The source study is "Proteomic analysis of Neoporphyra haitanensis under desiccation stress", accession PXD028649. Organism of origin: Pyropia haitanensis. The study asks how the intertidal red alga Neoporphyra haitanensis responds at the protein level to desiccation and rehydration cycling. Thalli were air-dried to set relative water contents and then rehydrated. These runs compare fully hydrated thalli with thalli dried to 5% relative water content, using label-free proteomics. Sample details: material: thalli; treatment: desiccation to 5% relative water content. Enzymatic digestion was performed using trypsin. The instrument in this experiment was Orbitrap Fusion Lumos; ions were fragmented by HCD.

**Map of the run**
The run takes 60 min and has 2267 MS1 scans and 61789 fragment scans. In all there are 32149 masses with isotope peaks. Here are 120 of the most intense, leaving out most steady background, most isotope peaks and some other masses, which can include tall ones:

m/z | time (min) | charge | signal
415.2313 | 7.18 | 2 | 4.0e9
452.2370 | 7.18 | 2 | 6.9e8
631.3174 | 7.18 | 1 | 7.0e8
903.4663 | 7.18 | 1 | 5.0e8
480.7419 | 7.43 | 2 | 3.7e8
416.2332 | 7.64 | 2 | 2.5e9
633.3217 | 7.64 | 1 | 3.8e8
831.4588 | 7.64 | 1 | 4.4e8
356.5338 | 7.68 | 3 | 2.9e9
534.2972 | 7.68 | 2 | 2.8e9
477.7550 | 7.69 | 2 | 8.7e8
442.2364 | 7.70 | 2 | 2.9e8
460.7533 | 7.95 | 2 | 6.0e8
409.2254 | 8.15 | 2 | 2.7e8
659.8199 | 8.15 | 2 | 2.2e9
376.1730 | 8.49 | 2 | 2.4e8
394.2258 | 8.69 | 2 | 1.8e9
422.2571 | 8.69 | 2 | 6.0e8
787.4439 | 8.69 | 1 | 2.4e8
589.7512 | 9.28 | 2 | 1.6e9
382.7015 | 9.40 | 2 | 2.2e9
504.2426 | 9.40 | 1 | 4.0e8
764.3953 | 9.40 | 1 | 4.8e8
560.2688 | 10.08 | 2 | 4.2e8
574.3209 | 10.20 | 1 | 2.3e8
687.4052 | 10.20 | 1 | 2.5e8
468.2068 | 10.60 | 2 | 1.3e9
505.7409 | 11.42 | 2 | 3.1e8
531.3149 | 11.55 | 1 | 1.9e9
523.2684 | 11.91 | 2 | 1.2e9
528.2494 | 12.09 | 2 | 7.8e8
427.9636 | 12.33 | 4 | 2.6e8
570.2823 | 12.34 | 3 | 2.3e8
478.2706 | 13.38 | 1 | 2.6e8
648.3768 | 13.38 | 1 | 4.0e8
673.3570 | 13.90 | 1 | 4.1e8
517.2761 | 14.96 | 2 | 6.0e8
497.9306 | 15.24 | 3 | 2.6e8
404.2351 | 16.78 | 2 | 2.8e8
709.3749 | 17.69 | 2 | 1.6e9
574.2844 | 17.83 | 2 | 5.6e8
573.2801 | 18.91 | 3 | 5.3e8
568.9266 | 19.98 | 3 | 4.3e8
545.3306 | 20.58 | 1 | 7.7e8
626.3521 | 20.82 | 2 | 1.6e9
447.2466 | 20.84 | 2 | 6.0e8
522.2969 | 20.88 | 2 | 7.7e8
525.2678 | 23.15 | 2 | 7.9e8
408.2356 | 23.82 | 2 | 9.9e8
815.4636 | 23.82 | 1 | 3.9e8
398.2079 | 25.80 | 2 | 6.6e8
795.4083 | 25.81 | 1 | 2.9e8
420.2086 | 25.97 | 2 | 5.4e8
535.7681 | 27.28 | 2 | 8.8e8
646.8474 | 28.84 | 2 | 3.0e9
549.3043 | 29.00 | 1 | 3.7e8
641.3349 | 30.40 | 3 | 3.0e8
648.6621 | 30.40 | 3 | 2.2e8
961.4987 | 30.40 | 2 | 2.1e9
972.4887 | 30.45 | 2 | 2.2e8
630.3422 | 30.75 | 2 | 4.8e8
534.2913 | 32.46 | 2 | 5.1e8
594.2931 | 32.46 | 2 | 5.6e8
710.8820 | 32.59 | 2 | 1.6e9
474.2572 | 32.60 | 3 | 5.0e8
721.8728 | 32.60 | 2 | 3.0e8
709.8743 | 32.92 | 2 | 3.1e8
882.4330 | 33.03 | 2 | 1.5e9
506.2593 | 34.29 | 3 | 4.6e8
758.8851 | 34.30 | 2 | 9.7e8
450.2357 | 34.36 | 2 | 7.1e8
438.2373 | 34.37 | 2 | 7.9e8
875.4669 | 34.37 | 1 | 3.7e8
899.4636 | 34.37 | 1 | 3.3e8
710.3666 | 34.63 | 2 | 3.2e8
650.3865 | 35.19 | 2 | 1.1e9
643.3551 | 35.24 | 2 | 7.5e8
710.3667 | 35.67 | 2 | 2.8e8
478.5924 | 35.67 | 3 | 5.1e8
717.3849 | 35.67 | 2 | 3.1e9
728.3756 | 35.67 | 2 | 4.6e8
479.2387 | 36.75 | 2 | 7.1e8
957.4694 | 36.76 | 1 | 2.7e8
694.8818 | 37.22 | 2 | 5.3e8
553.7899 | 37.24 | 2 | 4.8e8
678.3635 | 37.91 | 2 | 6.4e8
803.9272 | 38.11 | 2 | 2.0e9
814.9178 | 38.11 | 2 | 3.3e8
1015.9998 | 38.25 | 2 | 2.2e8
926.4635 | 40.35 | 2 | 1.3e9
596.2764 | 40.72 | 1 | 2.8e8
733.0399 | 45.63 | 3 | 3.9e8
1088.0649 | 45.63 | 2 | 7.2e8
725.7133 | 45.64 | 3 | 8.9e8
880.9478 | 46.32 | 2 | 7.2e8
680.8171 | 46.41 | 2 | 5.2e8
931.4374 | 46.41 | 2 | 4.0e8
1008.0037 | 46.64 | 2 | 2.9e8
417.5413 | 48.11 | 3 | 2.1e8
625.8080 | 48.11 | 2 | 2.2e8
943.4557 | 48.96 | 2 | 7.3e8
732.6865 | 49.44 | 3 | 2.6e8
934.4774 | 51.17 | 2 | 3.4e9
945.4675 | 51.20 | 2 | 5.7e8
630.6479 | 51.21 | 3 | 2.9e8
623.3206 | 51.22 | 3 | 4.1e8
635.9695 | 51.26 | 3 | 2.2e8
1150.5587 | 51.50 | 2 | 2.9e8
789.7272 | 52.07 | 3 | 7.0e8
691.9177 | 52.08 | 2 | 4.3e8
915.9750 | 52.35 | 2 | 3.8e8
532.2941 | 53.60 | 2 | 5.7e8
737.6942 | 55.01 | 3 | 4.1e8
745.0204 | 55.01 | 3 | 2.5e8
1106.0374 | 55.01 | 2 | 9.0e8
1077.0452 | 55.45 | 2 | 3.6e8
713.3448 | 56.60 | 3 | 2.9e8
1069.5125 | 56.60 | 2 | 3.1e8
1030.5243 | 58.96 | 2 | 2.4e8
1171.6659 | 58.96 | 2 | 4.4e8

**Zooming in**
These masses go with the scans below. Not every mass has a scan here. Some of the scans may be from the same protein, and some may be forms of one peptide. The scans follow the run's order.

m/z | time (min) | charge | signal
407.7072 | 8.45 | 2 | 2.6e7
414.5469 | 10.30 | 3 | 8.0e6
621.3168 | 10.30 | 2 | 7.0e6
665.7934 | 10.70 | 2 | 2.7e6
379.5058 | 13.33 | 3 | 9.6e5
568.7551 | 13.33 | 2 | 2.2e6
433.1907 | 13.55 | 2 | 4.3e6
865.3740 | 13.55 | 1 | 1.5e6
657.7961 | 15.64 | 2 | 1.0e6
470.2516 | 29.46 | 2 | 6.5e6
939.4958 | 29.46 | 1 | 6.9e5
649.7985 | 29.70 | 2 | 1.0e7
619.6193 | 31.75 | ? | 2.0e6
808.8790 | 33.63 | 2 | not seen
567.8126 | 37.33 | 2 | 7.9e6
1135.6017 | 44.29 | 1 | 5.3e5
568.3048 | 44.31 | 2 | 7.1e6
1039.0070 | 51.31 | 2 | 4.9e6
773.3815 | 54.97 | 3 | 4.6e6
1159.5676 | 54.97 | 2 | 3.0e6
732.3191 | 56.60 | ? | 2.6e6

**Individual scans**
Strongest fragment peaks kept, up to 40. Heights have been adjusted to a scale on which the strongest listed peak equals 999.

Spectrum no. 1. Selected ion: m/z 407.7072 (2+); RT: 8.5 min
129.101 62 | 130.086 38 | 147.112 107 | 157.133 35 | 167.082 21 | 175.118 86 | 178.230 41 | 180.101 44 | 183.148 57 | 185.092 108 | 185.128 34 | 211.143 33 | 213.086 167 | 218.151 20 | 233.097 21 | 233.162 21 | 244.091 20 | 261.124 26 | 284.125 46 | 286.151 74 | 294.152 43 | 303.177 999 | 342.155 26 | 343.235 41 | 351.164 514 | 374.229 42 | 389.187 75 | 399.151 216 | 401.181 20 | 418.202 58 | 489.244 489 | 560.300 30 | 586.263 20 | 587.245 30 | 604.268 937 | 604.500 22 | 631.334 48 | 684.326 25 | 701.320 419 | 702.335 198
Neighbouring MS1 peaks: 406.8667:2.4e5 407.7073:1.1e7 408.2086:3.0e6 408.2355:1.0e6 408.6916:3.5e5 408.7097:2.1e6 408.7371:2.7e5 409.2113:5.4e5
First choice: LPDADQR (0.99)
Protein: Uncharacterized protein (I4F81_000844, A0ACC3BJY2, Pyropia yezoensis)
Matched peaks: y2 (303.177), y5 (604.268), y6²⁺ (351.164), y4 (489.244), y6 (701.320), int PDAD (399.151), int PD (213.086), int PD-CO (185.092), y1 (175.118), y2-NH3 (286.151), y3 (418.202), a2 (183.148), int PDA (284.125), b2 (211.143), y5-NH3 (587.245), y6-H2O²⁺ (342.155), int DQ (244.091), y5-H2O (586.263), y3-NH3 (401.181)

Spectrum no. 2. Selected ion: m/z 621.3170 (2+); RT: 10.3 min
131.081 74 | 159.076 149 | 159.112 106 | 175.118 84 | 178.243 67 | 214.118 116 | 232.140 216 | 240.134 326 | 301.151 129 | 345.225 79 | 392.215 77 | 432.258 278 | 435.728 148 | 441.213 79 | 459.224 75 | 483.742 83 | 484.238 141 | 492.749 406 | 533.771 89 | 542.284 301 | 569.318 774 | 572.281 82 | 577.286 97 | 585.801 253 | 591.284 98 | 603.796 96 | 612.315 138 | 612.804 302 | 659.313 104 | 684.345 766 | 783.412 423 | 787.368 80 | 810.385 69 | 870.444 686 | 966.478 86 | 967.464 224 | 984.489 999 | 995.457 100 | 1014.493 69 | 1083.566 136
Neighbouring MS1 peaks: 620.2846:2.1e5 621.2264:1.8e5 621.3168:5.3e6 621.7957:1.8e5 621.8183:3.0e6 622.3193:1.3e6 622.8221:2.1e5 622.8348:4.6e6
First choice: ASVNSVDHSIGR (0.99)
Protein: Photosystem I reaction center subunit II (psaD, M9PRS0, Pyropia haitanensis)
Matched peaks: y9 (984.489), y5 (569.318), y6 (684.345), y8 (870.444), y7 (783.412), y9²⁺ (492.749), b3-H2O (240.134), precursor-NH3²⁺ (612.804), y10²⁺ (542.284), y4 (432.258), y11²⁺ (585.801), y9-NH3 (967.464), y2 (232.140), b2 (159.076), y8²⁺ (435.728), y9-NH3²⁺ (484.238), precursor-H2O²⁺ (612.315), y10 (1083.566), int SVN (301.151), int VN (214.118), y11-NH3²⁺ (577.286), y10-NH3²⁺ (533.771), y9-H2O (966.478), y1 (175.118), y9-H2O²⁺ (483.742), b5-H2O (441.213), y3 (345.225), y7²⁺ (392.215), b5 (459.224), a2 (131.081), b8 (810.385)

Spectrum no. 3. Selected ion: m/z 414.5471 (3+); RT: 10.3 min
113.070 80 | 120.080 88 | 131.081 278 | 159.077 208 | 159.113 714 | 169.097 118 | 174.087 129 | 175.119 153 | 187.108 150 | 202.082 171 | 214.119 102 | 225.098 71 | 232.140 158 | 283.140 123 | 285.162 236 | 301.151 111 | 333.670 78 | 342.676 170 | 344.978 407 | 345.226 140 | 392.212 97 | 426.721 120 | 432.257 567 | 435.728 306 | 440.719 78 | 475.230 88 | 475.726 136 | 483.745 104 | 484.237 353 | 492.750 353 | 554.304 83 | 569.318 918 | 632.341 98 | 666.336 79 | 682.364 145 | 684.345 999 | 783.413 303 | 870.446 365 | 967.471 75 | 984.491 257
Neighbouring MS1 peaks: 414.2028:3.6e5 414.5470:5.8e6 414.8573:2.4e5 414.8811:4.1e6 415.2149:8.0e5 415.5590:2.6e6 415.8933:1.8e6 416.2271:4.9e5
Same neutral mass as scan 2, at another charge and at about the same time. The peaks in common include scan 2's y5, y6, y7, y7²⁺, y8, y8²⁺, y9 and y9²⁺.
First choice: ASVNSVDHSIGR (0.99)
Protein: Photosystem I reaction center subunit II (psaD, M9PRS0, Pyropia haitanensis)
Matched peaks: y6 (684.345), y5 (569.318), int SV-CO (159.113), y4 (432.257), y8 (870.446), y9²⁺ (492.750), y9-NH3²⁺ (484.237), y8²⁺ (435.728), y7 (783.413), a2 (131.081), y9 (984.491), y5²⁺ (285.162), b2 (159.077), int NS (202.082), y6²⁺ (342.676), y2 (232.140), y1 (175.119), int SV (187.108), y3 (345.226), int NS-CO (174.087), int SVN-H2O (283.140), y8-H2O²⁺ (426.721), int SV-H2O (169.097), int SVN (301.151), y9-H2O²⁺ (483.745), int VN (214.119), y7²⁺ (392.212), y6-H2O (666.336), y6-H2O²⁺ (333.670), y9-NH3 (967.471), int HS (225.098)

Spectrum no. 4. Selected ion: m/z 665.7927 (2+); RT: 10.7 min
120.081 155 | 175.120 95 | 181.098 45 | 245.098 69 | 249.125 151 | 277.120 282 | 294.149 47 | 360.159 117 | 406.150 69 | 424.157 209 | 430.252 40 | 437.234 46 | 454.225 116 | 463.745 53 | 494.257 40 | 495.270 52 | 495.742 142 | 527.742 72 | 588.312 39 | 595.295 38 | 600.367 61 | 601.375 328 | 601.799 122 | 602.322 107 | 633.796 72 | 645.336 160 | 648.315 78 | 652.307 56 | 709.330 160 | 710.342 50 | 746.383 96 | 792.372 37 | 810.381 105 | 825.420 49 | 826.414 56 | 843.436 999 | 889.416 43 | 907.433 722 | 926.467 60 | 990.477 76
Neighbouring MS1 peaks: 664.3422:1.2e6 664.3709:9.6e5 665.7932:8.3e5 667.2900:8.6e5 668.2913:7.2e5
First choice: FEM[Oxidation]PTGGTATM[Oxidation]R (0.99)
Protein: Photosystem I reaction center subunit II (psaD, M9PRS0, Pyropia haitanensis)
Matched peaks: y9-CH4SO (843.436), y9 (907.433), b2 (277.120), b3 (424.157), y7 (709.330), y7-CH4SO (645.336), F immonium (120.081), a2 (249.125), y10-CH4SO²⁺ (495.742), b3-CH4SO (360.159), y9²⁺ (454.225), y8 (810.381), y8-CH4SO (746.383), y1 (175.120), y10-CH4SO (990.477), y10²⁺ (527.742), precursor-CH4SO²⁺ (633.796), int M[Oxidation]P (245.098), b3-H2O (406.150), y6 (652.307), y9-H2O (889.416), y6-CH4SO (588.312), y5 (595.295), y8-H2O (792.372)

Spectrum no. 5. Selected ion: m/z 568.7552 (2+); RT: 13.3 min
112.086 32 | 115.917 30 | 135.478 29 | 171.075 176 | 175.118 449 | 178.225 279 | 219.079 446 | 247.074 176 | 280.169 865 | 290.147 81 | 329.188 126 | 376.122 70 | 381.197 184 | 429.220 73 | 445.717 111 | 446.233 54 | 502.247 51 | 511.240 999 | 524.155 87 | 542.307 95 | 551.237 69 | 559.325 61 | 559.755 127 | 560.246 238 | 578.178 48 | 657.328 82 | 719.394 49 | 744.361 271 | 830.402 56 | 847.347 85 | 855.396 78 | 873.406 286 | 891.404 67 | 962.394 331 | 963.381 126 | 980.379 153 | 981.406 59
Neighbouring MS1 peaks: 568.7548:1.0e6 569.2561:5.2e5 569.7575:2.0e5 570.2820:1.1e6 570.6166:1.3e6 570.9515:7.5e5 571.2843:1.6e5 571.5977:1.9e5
First choice: DMESDLRDR (0.99)
Protein: Uncharacterized protein (I4F81_000844, A0ACC3BJY2, Pyropia yezoensis)
Matched peaks: y8²⁺ (511.240), y4²⁺ (280.169), y1 (175.118), a2 (219.079), b8 (962.394), y7-NH3 (873.406), y6-NH3 (744.361), precursor-NH3²⁺ (560.246), y6²⁺ (381.197), b2 (247.074), precursor-H2O²⁺ (559.755), y7²⁺ (445.717), y4-NH3 (542.307), b7 (847.347), y5-NH3 (657.328), y2 (290.147), y3-NH3 (429.220), b3 (376.122), y4 (559.325), b5 (578.178), R-NH3 immonium (112.086)

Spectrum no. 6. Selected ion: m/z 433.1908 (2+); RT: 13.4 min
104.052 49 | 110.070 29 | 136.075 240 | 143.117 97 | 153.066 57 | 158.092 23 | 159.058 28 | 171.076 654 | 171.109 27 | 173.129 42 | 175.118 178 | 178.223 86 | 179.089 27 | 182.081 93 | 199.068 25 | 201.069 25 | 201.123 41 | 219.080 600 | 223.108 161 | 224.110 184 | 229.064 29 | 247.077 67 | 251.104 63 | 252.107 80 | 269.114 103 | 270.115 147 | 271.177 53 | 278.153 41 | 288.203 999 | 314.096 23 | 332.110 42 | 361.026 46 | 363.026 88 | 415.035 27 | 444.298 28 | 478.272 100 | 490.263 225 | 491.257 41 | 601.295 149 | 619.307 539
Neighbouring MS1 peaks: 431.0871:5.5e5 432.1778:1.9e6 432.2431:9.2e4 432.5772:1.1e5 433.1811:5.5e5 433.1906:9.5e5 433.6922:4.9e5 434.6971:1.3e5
Against scan 5, the neutral mass is about 271.13 Da lighter. Recurring here: scan 5's b2 and y1. Shifted by that mass: scan 5's y4 to 288.203 (y2 here).
First choice: DMESDLR (0.95)
Protein: Uncharacterized protein (I4F81_000844, A0ACC3BJY2, Pyropia yezoensis)
Matched peaks: y2 (288.203), a2 (219.080), y5 (619.307), y4 (490.263), y1 (175.118), y5-H2O (601.295), b2 (247.077), y2-NH3 (271.177), M immonium (104.052), int ESD (332.110), b2-H2O (229.064), y1-NH3 (158.092)

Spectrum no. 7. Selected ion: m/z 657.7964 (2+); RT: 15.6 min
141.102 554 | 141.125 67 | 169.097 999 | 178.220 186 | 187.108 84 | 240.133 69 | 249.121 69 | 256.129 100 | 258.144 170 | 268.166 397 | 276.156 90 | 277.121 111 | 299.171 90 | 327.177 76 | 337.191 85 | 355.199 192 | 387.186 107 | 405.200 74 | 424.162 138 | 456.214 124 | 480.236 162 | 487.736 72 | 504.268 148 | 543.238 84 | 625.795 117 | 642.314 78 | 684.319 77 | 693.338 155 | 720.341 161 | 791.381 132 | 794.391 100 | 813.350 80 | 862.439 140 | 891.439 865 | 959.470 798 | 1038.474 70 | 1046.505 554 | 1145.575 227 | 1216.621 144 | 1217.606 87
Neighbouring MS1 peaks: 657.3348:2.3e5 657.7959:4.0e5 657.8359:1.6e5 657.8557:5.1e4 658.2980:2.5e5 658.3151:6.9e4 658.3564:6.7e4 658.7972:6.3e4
Relative to scan 4, this peptide measures about 15.99 Da lighter. The peaks in common include scan 4's b2 and b3. Shifted by that mass: that scan's y7 to 693.338, y8 to 794.391, y9 to 891.439.
First choice: FEM[Oxidation]PTGGTATMR (0.90)
Protein: Photosystem I reaction center subunit II (psaD, M9PRS0, Pyropia haitanensis)
Matched peaks: y9 (891.439), y7 (693.338), b3 (424.162), b2 (277.121), y8 (794.391), y10 (1038.474), a2 (249.121)

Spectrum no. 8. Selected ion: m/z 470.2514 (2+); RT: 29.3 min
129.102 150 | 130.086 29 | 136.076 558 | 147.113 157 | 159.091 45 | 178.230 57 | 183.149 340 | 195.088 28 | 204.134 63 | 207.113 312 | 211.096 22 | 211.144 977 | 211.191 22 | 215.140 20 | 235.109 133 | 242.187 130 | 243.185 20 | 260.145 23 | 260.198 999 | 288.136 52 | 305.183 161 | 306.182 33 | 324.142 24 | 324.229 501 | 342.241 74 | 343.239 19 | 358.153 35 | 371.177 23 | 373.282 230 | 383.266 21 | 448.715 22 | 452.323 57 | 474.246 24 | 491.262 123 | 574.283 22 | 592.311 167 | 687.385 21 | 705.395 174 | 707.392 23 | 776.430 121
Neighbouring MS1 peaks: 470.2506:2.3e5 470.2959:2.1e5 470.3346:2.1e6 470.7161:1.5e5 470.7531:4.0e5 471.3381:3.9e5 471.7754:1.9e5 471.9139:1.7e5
First choice: YAITWTGK (0.99)
Protein: Photosystem I reaction center subunit II (psaD, M9PRS0, Pyropia haitanensis)
Matched peaks: Y immonium (136.076), a2 (207.113), y6 (705.395), y5 (592.311), y3 (305.183), y1 (147.113), y1-H2O (129.102), b2 (235.109), y4 (491.262), y7 (776.430), y2 (204.134), W immonium (159.091), y1-NH3 (130.086), y6-H2O (687.385)

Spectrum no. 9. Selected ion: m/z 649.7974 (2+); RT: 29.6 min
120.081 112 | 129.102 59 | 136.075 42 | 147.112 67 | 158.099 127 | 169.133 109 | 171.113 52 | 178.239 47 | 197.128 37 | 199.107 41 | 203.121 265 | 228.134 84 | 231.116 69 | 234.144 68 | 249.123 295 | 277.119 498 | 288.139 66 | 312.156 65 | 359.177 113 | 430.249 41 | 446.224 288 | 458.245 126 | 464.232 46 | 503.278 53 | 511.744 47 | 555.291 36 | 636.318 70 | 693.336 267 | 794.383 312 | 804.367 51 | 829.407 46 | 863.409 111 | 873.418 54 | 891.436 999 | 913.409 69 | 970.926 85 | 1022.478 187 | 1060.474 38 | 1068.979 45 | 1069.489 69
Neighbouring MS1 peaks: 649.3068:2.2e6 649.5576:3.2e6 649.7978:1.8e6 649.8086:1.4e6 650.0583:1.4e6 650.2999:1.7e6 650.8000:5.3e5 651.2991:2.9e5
Against scan 7, this peptide measures about 16.00 Da lighter. Recurring here: scan 7's b2, y7, y8 and y9. Shifted by that mass: scan 7's y10 to 1022.478.
First choice: FEMPTGGTATMR (0.90)
Protein: Photosystem I reaction center subunit II (psaD, M9PRS0, Pyropia haitanensis)
Matched peaks: y9 (891.436), b2 (277.119), y8 (794.383), a2 (249.123), y9²⁺ (446.224), y7 (693.336), y10 (1022.478), F immonium (120.081), y6 (636.318), y9-H2O (873.418), int PT-CO (171.113), y10²⁺ (511.744), int PT (199.107)

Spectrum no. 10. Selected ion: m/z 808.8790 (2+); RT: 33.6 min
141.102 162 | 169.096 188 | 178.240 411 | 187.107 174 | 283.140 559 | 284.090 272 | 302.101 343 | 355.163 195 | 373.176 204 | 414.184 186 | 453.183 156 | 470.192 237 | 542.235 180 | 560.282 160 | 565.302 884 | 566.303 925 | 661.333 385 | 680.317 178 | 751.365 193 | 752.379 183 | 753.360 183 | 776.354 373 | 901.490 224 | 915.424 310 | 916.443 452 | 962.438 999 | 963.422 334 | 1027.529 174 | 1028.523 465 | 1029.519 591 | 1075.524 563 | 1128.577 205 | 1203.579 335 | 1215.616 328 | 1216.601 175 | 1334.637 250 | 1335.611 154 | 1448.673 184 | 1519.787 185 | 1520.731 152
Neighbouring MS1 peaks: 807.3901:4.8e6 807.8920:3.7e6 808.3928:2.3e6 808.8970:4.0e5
First choice: PANMQIWDTAGQER (0.99)
Protein: Uncharacterized protein (I4F81_008233, A0ACC3C7D3, Pyropia yezoensis)
Matched peaks: y8 (962.438), y9 (1075.524), b3 (283.140), y6 (661.333), y7 (776.354), y10 (1203.579), y11 (1334.637), b2 (169.096), b4 (414.184), y12 (1448.673), b5 (542.235), a2 (141.102), y5 (560.282)

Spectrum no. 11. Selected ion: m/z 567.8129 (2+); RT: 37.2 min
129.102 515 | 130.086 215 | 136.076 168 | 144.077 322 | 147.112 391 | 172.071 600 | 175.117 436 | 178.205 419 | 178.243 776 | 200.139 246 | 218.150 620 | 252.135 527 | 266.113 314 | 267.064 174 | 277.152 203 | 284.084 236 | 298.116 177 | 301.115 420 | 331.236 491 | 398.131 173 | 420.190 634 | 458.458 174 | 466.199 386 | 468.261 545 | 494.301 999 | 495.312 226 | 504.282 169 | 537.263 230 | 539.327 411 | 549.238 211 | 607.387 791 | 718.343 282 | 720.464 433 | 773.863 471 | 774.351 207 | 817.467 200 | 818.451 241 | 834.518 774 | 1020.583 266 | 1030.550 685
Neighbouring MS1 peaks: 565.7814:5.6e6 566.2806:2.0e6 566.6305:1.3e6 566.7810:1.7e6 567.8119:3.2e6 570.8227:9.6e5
First choice: NGENLLYLAK (0.99)
Protein: Photosystem I reaction center subunit II (psaD, M9PRS0, Pyropia haitanensis)
Matched peaks: y4 (494.301), y5 (607.387), y7 (834.518), y2 (218.150), b2 (172.071), y1-H2O (129.102), y3 (331.236), y6 (720.464), b3 (301.115), y1 (147.112), a2 (144.077), y9 (1020.583), y2-H2O (200.139), b3-NH3 (284.084), y1-NH3 (130.086), y7-NH3 (817.467), b4-NH3 (398.131), int NLLY (504.282), Y immonium (136.076)

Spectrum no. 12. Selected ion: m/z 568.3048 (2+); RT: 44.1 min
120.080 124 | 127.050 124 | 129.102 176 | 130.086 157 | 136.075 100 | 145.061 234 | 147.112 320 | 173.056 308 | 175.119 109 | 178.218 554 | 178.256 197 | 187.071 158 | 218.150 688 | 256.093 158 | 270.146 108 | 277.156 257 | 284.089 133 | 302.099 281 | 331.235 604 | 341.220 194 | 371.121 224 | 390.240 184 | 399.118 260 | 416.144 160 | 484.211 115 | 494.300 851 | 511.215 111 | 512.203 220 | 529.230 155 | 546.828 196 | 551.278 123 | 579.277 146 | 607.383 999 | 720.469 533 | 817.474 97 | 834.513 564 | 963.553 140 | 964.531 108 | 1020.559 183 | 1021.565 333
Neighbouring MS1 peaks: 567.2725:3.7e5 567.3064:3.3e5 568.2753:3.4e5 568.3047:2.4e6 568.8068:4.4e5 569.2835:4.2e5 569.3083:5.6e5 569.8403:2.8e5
Relative to scan 11, this peptide measures about 0.98 Da heavier. The peaks in common include scan 11's y1, y2, y3, y4, y5, y6 and y7. Shifted by that mass: scan 11's b2 to 173.056, b3 to 302.099.
First choice: N[Deamidated]GENLLYLAK (0.95)
Protein: Photosystem I reaction center subunit II (psaD, M9PRS0, Pyropia haitanensis)
Matched peaks: y5 (607.383), y4 (494.300), y2 (218.150), y3 (331.235), y7 (834.513), y6 (720.469), y1 (147.112), b2 (173.056), b3 (302.099), b4-NH3 (399.118), int LY (277.156), a2 (145.061), b5-NH3 (512.203), int NLL (341.220), int LLY (390.240), y1-H2O (129.102), b4 (416.144), int GE (187.071), y1-NH3 (130.086), b5 (529.230), y8 (963.553), b3-H2O (284.089), b5-H2O (511.215), Y immonium (136.075), y7-NH3 (817.474)

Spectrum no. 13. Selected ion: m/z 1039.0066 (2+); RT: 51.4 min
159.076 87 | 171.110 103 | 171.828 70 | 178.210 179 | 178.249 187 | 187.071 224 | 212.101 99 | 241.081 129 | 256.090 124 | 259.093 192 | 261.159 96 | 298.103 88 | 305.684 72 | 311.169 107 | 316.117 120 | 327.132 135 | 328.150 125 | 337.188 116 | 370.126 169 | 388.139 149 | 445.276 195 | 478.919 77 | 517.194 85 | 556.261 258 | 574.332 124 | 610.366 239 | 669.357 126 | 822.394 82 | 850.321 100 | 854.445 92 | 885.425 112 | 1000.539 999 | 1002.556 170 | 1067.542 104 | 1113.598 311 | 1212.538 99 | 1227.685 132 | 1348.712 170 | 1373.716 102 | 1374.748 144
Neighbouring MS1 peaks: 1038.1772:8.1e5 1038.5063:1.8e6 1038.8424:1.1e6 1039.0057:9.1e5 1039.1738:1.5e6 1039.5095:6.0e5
First choice: GEEEEEFLLPETVEINAK as its M+1 isotope (0.80)
Protein: Uncharacterized protein (I4F81_008233, A0ACC3C7D3, Pyropia yezoensis), if the peptide is right
Matched peaks: y9 (1000.539), y10 (1113.598), int PETVE (556.261), b2 (187.071), y4 (445.276), int PET (328.150), b3 (316.117), b7 (850.321), b3-H2O (298.103), a2 (159.076)

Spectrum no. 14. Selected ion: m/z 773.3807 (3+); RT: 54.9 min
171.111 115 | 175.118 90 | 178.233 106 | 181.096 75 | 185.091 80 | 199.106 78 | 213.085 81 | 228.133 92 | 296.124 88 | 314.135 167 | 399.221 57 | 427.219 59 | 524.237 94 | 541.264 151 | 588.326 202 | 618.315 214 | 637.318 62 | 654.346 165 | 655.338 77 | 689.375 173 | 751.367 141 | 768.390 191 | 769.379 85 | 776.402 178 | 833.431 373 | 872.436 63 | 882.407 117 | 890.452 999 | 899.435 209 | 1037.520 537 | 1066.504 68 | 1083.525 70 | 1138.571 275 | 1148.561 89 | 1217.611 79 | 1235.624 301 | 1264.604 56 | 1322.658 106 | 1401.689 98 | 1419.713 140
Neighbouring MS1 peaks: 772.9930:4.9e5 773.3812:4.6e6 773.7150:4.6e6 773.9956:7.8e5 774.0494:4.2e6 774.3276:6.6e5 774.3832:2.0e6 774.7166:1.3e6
First choice: PDTINLNMPSPTFGGSTGGWLR (0.99)
Protein: Photosystem I reaction center subunit II (psaD, M9PRS0, Pyropia haitanensis)
Matched peaks: y9 (890.452), y10 (1037.520), y8 (833.431), y12 (1235.624), y11 (1138.571), y12²⁺ (618.315), b8 (899.435), y5 (588.326), b7 (768.390), y7 (776.402), y6 (689.375), b3 (314.135), b6 (654.346), b5 (541.264), b7-NH3 (751.367), y14 (1419.713), b8-NH3 (882.407), y13 (1322.658), y14-H2O (1401.689), b5-NH3 (524.237), int IN (228.133), y1 (175.118), b3-H2O (296.124), b2 (213.085), a2 (185.091), y12-H2O (1217.611), b10 (1083.525), b10-NH3 (1066.504), y9-H2O (872.436), b6-NH3 (637.318), b4 (427.219), b12-NH3 (1264.604)

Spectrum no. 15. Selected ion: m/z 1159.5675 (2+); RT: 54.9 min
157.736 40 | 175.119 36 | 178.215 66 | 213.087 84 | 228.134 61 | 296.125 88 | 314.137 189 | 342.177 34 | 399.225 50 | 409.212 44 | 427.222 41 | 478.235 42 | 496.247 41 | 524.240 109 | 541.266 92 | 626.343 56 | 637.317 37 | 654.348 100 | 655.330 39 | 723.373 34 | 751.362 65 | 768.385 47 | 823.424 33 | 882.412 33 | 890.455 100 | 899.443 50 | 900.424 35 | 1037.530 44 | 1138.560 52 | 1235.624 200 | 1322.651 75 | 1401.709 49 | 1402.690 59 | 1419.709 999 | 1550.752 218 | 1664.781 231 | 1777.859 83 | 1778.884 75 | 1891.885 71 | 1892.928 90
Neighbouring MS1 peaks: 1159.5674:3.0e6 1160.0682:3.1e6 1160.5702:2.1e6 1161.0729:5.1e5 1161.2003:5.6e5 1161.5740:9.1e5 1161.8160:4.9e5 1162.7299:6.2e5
The same neutral mass as scan 14, in a different charge state and at about the same time. The peaks in common include scan 14's b8, y1, y9, y10, y11, y12, y13 and y14.
First choice: PDTINLNMPSPTFGGSTGGWLR (0.99)
Protein: Photosystem I reaction center subunit II (psaD, M9PRS0, Pyropia haitanensis)
Matched peaks: y14 (1419.709), y16 (1664.781), y15 (1550.752), y12 (1235.624), b3 (314.137), b5-NH3 (524.240), b6 (654.348), y9 (890.455), b5 (541.266), b3-H2O (296.125), b2 (213.087), y17 (1777.859), y13 (1322.651), y18 (1891.885), b7-NH3 (751.362), int IN (228.134), y14-NH3 (1402.690), y11 (1138.560), b8 (899.443), a4 (399.225), y14-H2O (1401.709), b7 (768.385), b4-H2O (409.212), y10 (1037.530), b4 (427.222), b6-NH3 (637.317), y1 (175.119), int NLN (342.177), b8-NH3 (882.412)

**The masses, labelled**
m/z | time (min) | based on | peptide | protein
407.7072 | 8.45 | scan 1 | LPDADQR | Uncharacterized protein (A0ACC3BJY2)
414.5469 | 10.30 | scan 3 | ASVNSVDHSIGR | psaD
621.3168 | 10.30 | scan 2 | ASVNSVDHSIGR | psaD
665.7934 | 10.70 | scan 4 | FEM[Oxidation]PTGGTATM[Oxidation]R | psaD
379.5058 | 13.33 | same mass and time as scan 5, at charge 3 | DMESDLRDR | Uncharacterized protein (A0ACC3BJY2)
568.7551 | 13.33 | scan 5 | DMESDLRDR | Uncharacterized protein (A0ACC3BJY2)
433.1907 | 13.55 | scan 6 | DMESDLR | Uncharacterized protein (A0ACC3BJY2)
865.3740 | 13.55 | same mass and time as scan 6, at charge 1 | DMESDLR | Uncharacterized protein (A0ACC3BJY2)
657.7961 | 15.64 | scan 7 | FEM[Oxidation]PTGGTATMR | psaD
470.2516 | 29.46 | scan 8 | YAITWTGK | psaD
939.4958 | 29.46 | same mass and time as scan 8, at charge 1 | YAITWTGK | psaD
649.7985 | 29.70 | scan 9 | FEMPTGGTATMR | psaD
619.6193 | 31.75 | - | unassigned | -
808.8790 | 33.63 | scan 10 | PANMQIWDTAGQER | Uncharacterized protein (A0ACC3C7D3)
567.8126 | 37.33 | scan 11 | NGENLLYLAK | psaD
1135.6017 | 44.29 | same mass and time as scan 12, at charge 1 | N[Deamidated]GENLLYLAK | psaD
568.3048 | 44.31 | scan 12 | N[Deamidated]GENLLYLAK | psaD
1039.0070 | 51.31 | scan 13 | GEEEEEFLLPETVEINAK as its M+1 isotope (uncertain) | Uncharacterized protein (A0ACC3C7D3), if the peptide is right
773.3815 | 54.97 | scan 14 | PDTINLNMPSPTFGGSTGGWLR | psaD
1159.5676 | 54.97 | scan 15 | PDTINLNMPSPTFGGSTGGWLR | psaD
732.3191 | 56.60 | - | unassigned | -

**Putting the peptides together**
- Scans 1, 5 and 6: 3 peptides of Uncharacterized protein (I4F81_000844, A0ACC3BJY2, Pyropia yezoensis). These scans cover residues 57-65 and 177-183 of its 295 residues.
- Scans 2, 3, 4, 7, 8, 9, 11, 12, 14 and 15: 5 peptides of Photosystem I reaction center subunit II (psaD, M9PRS0, Pyropia haitanensis). These scans cover residues 2-23, 31-38, 43-64 and 114-125 of its 141 residues.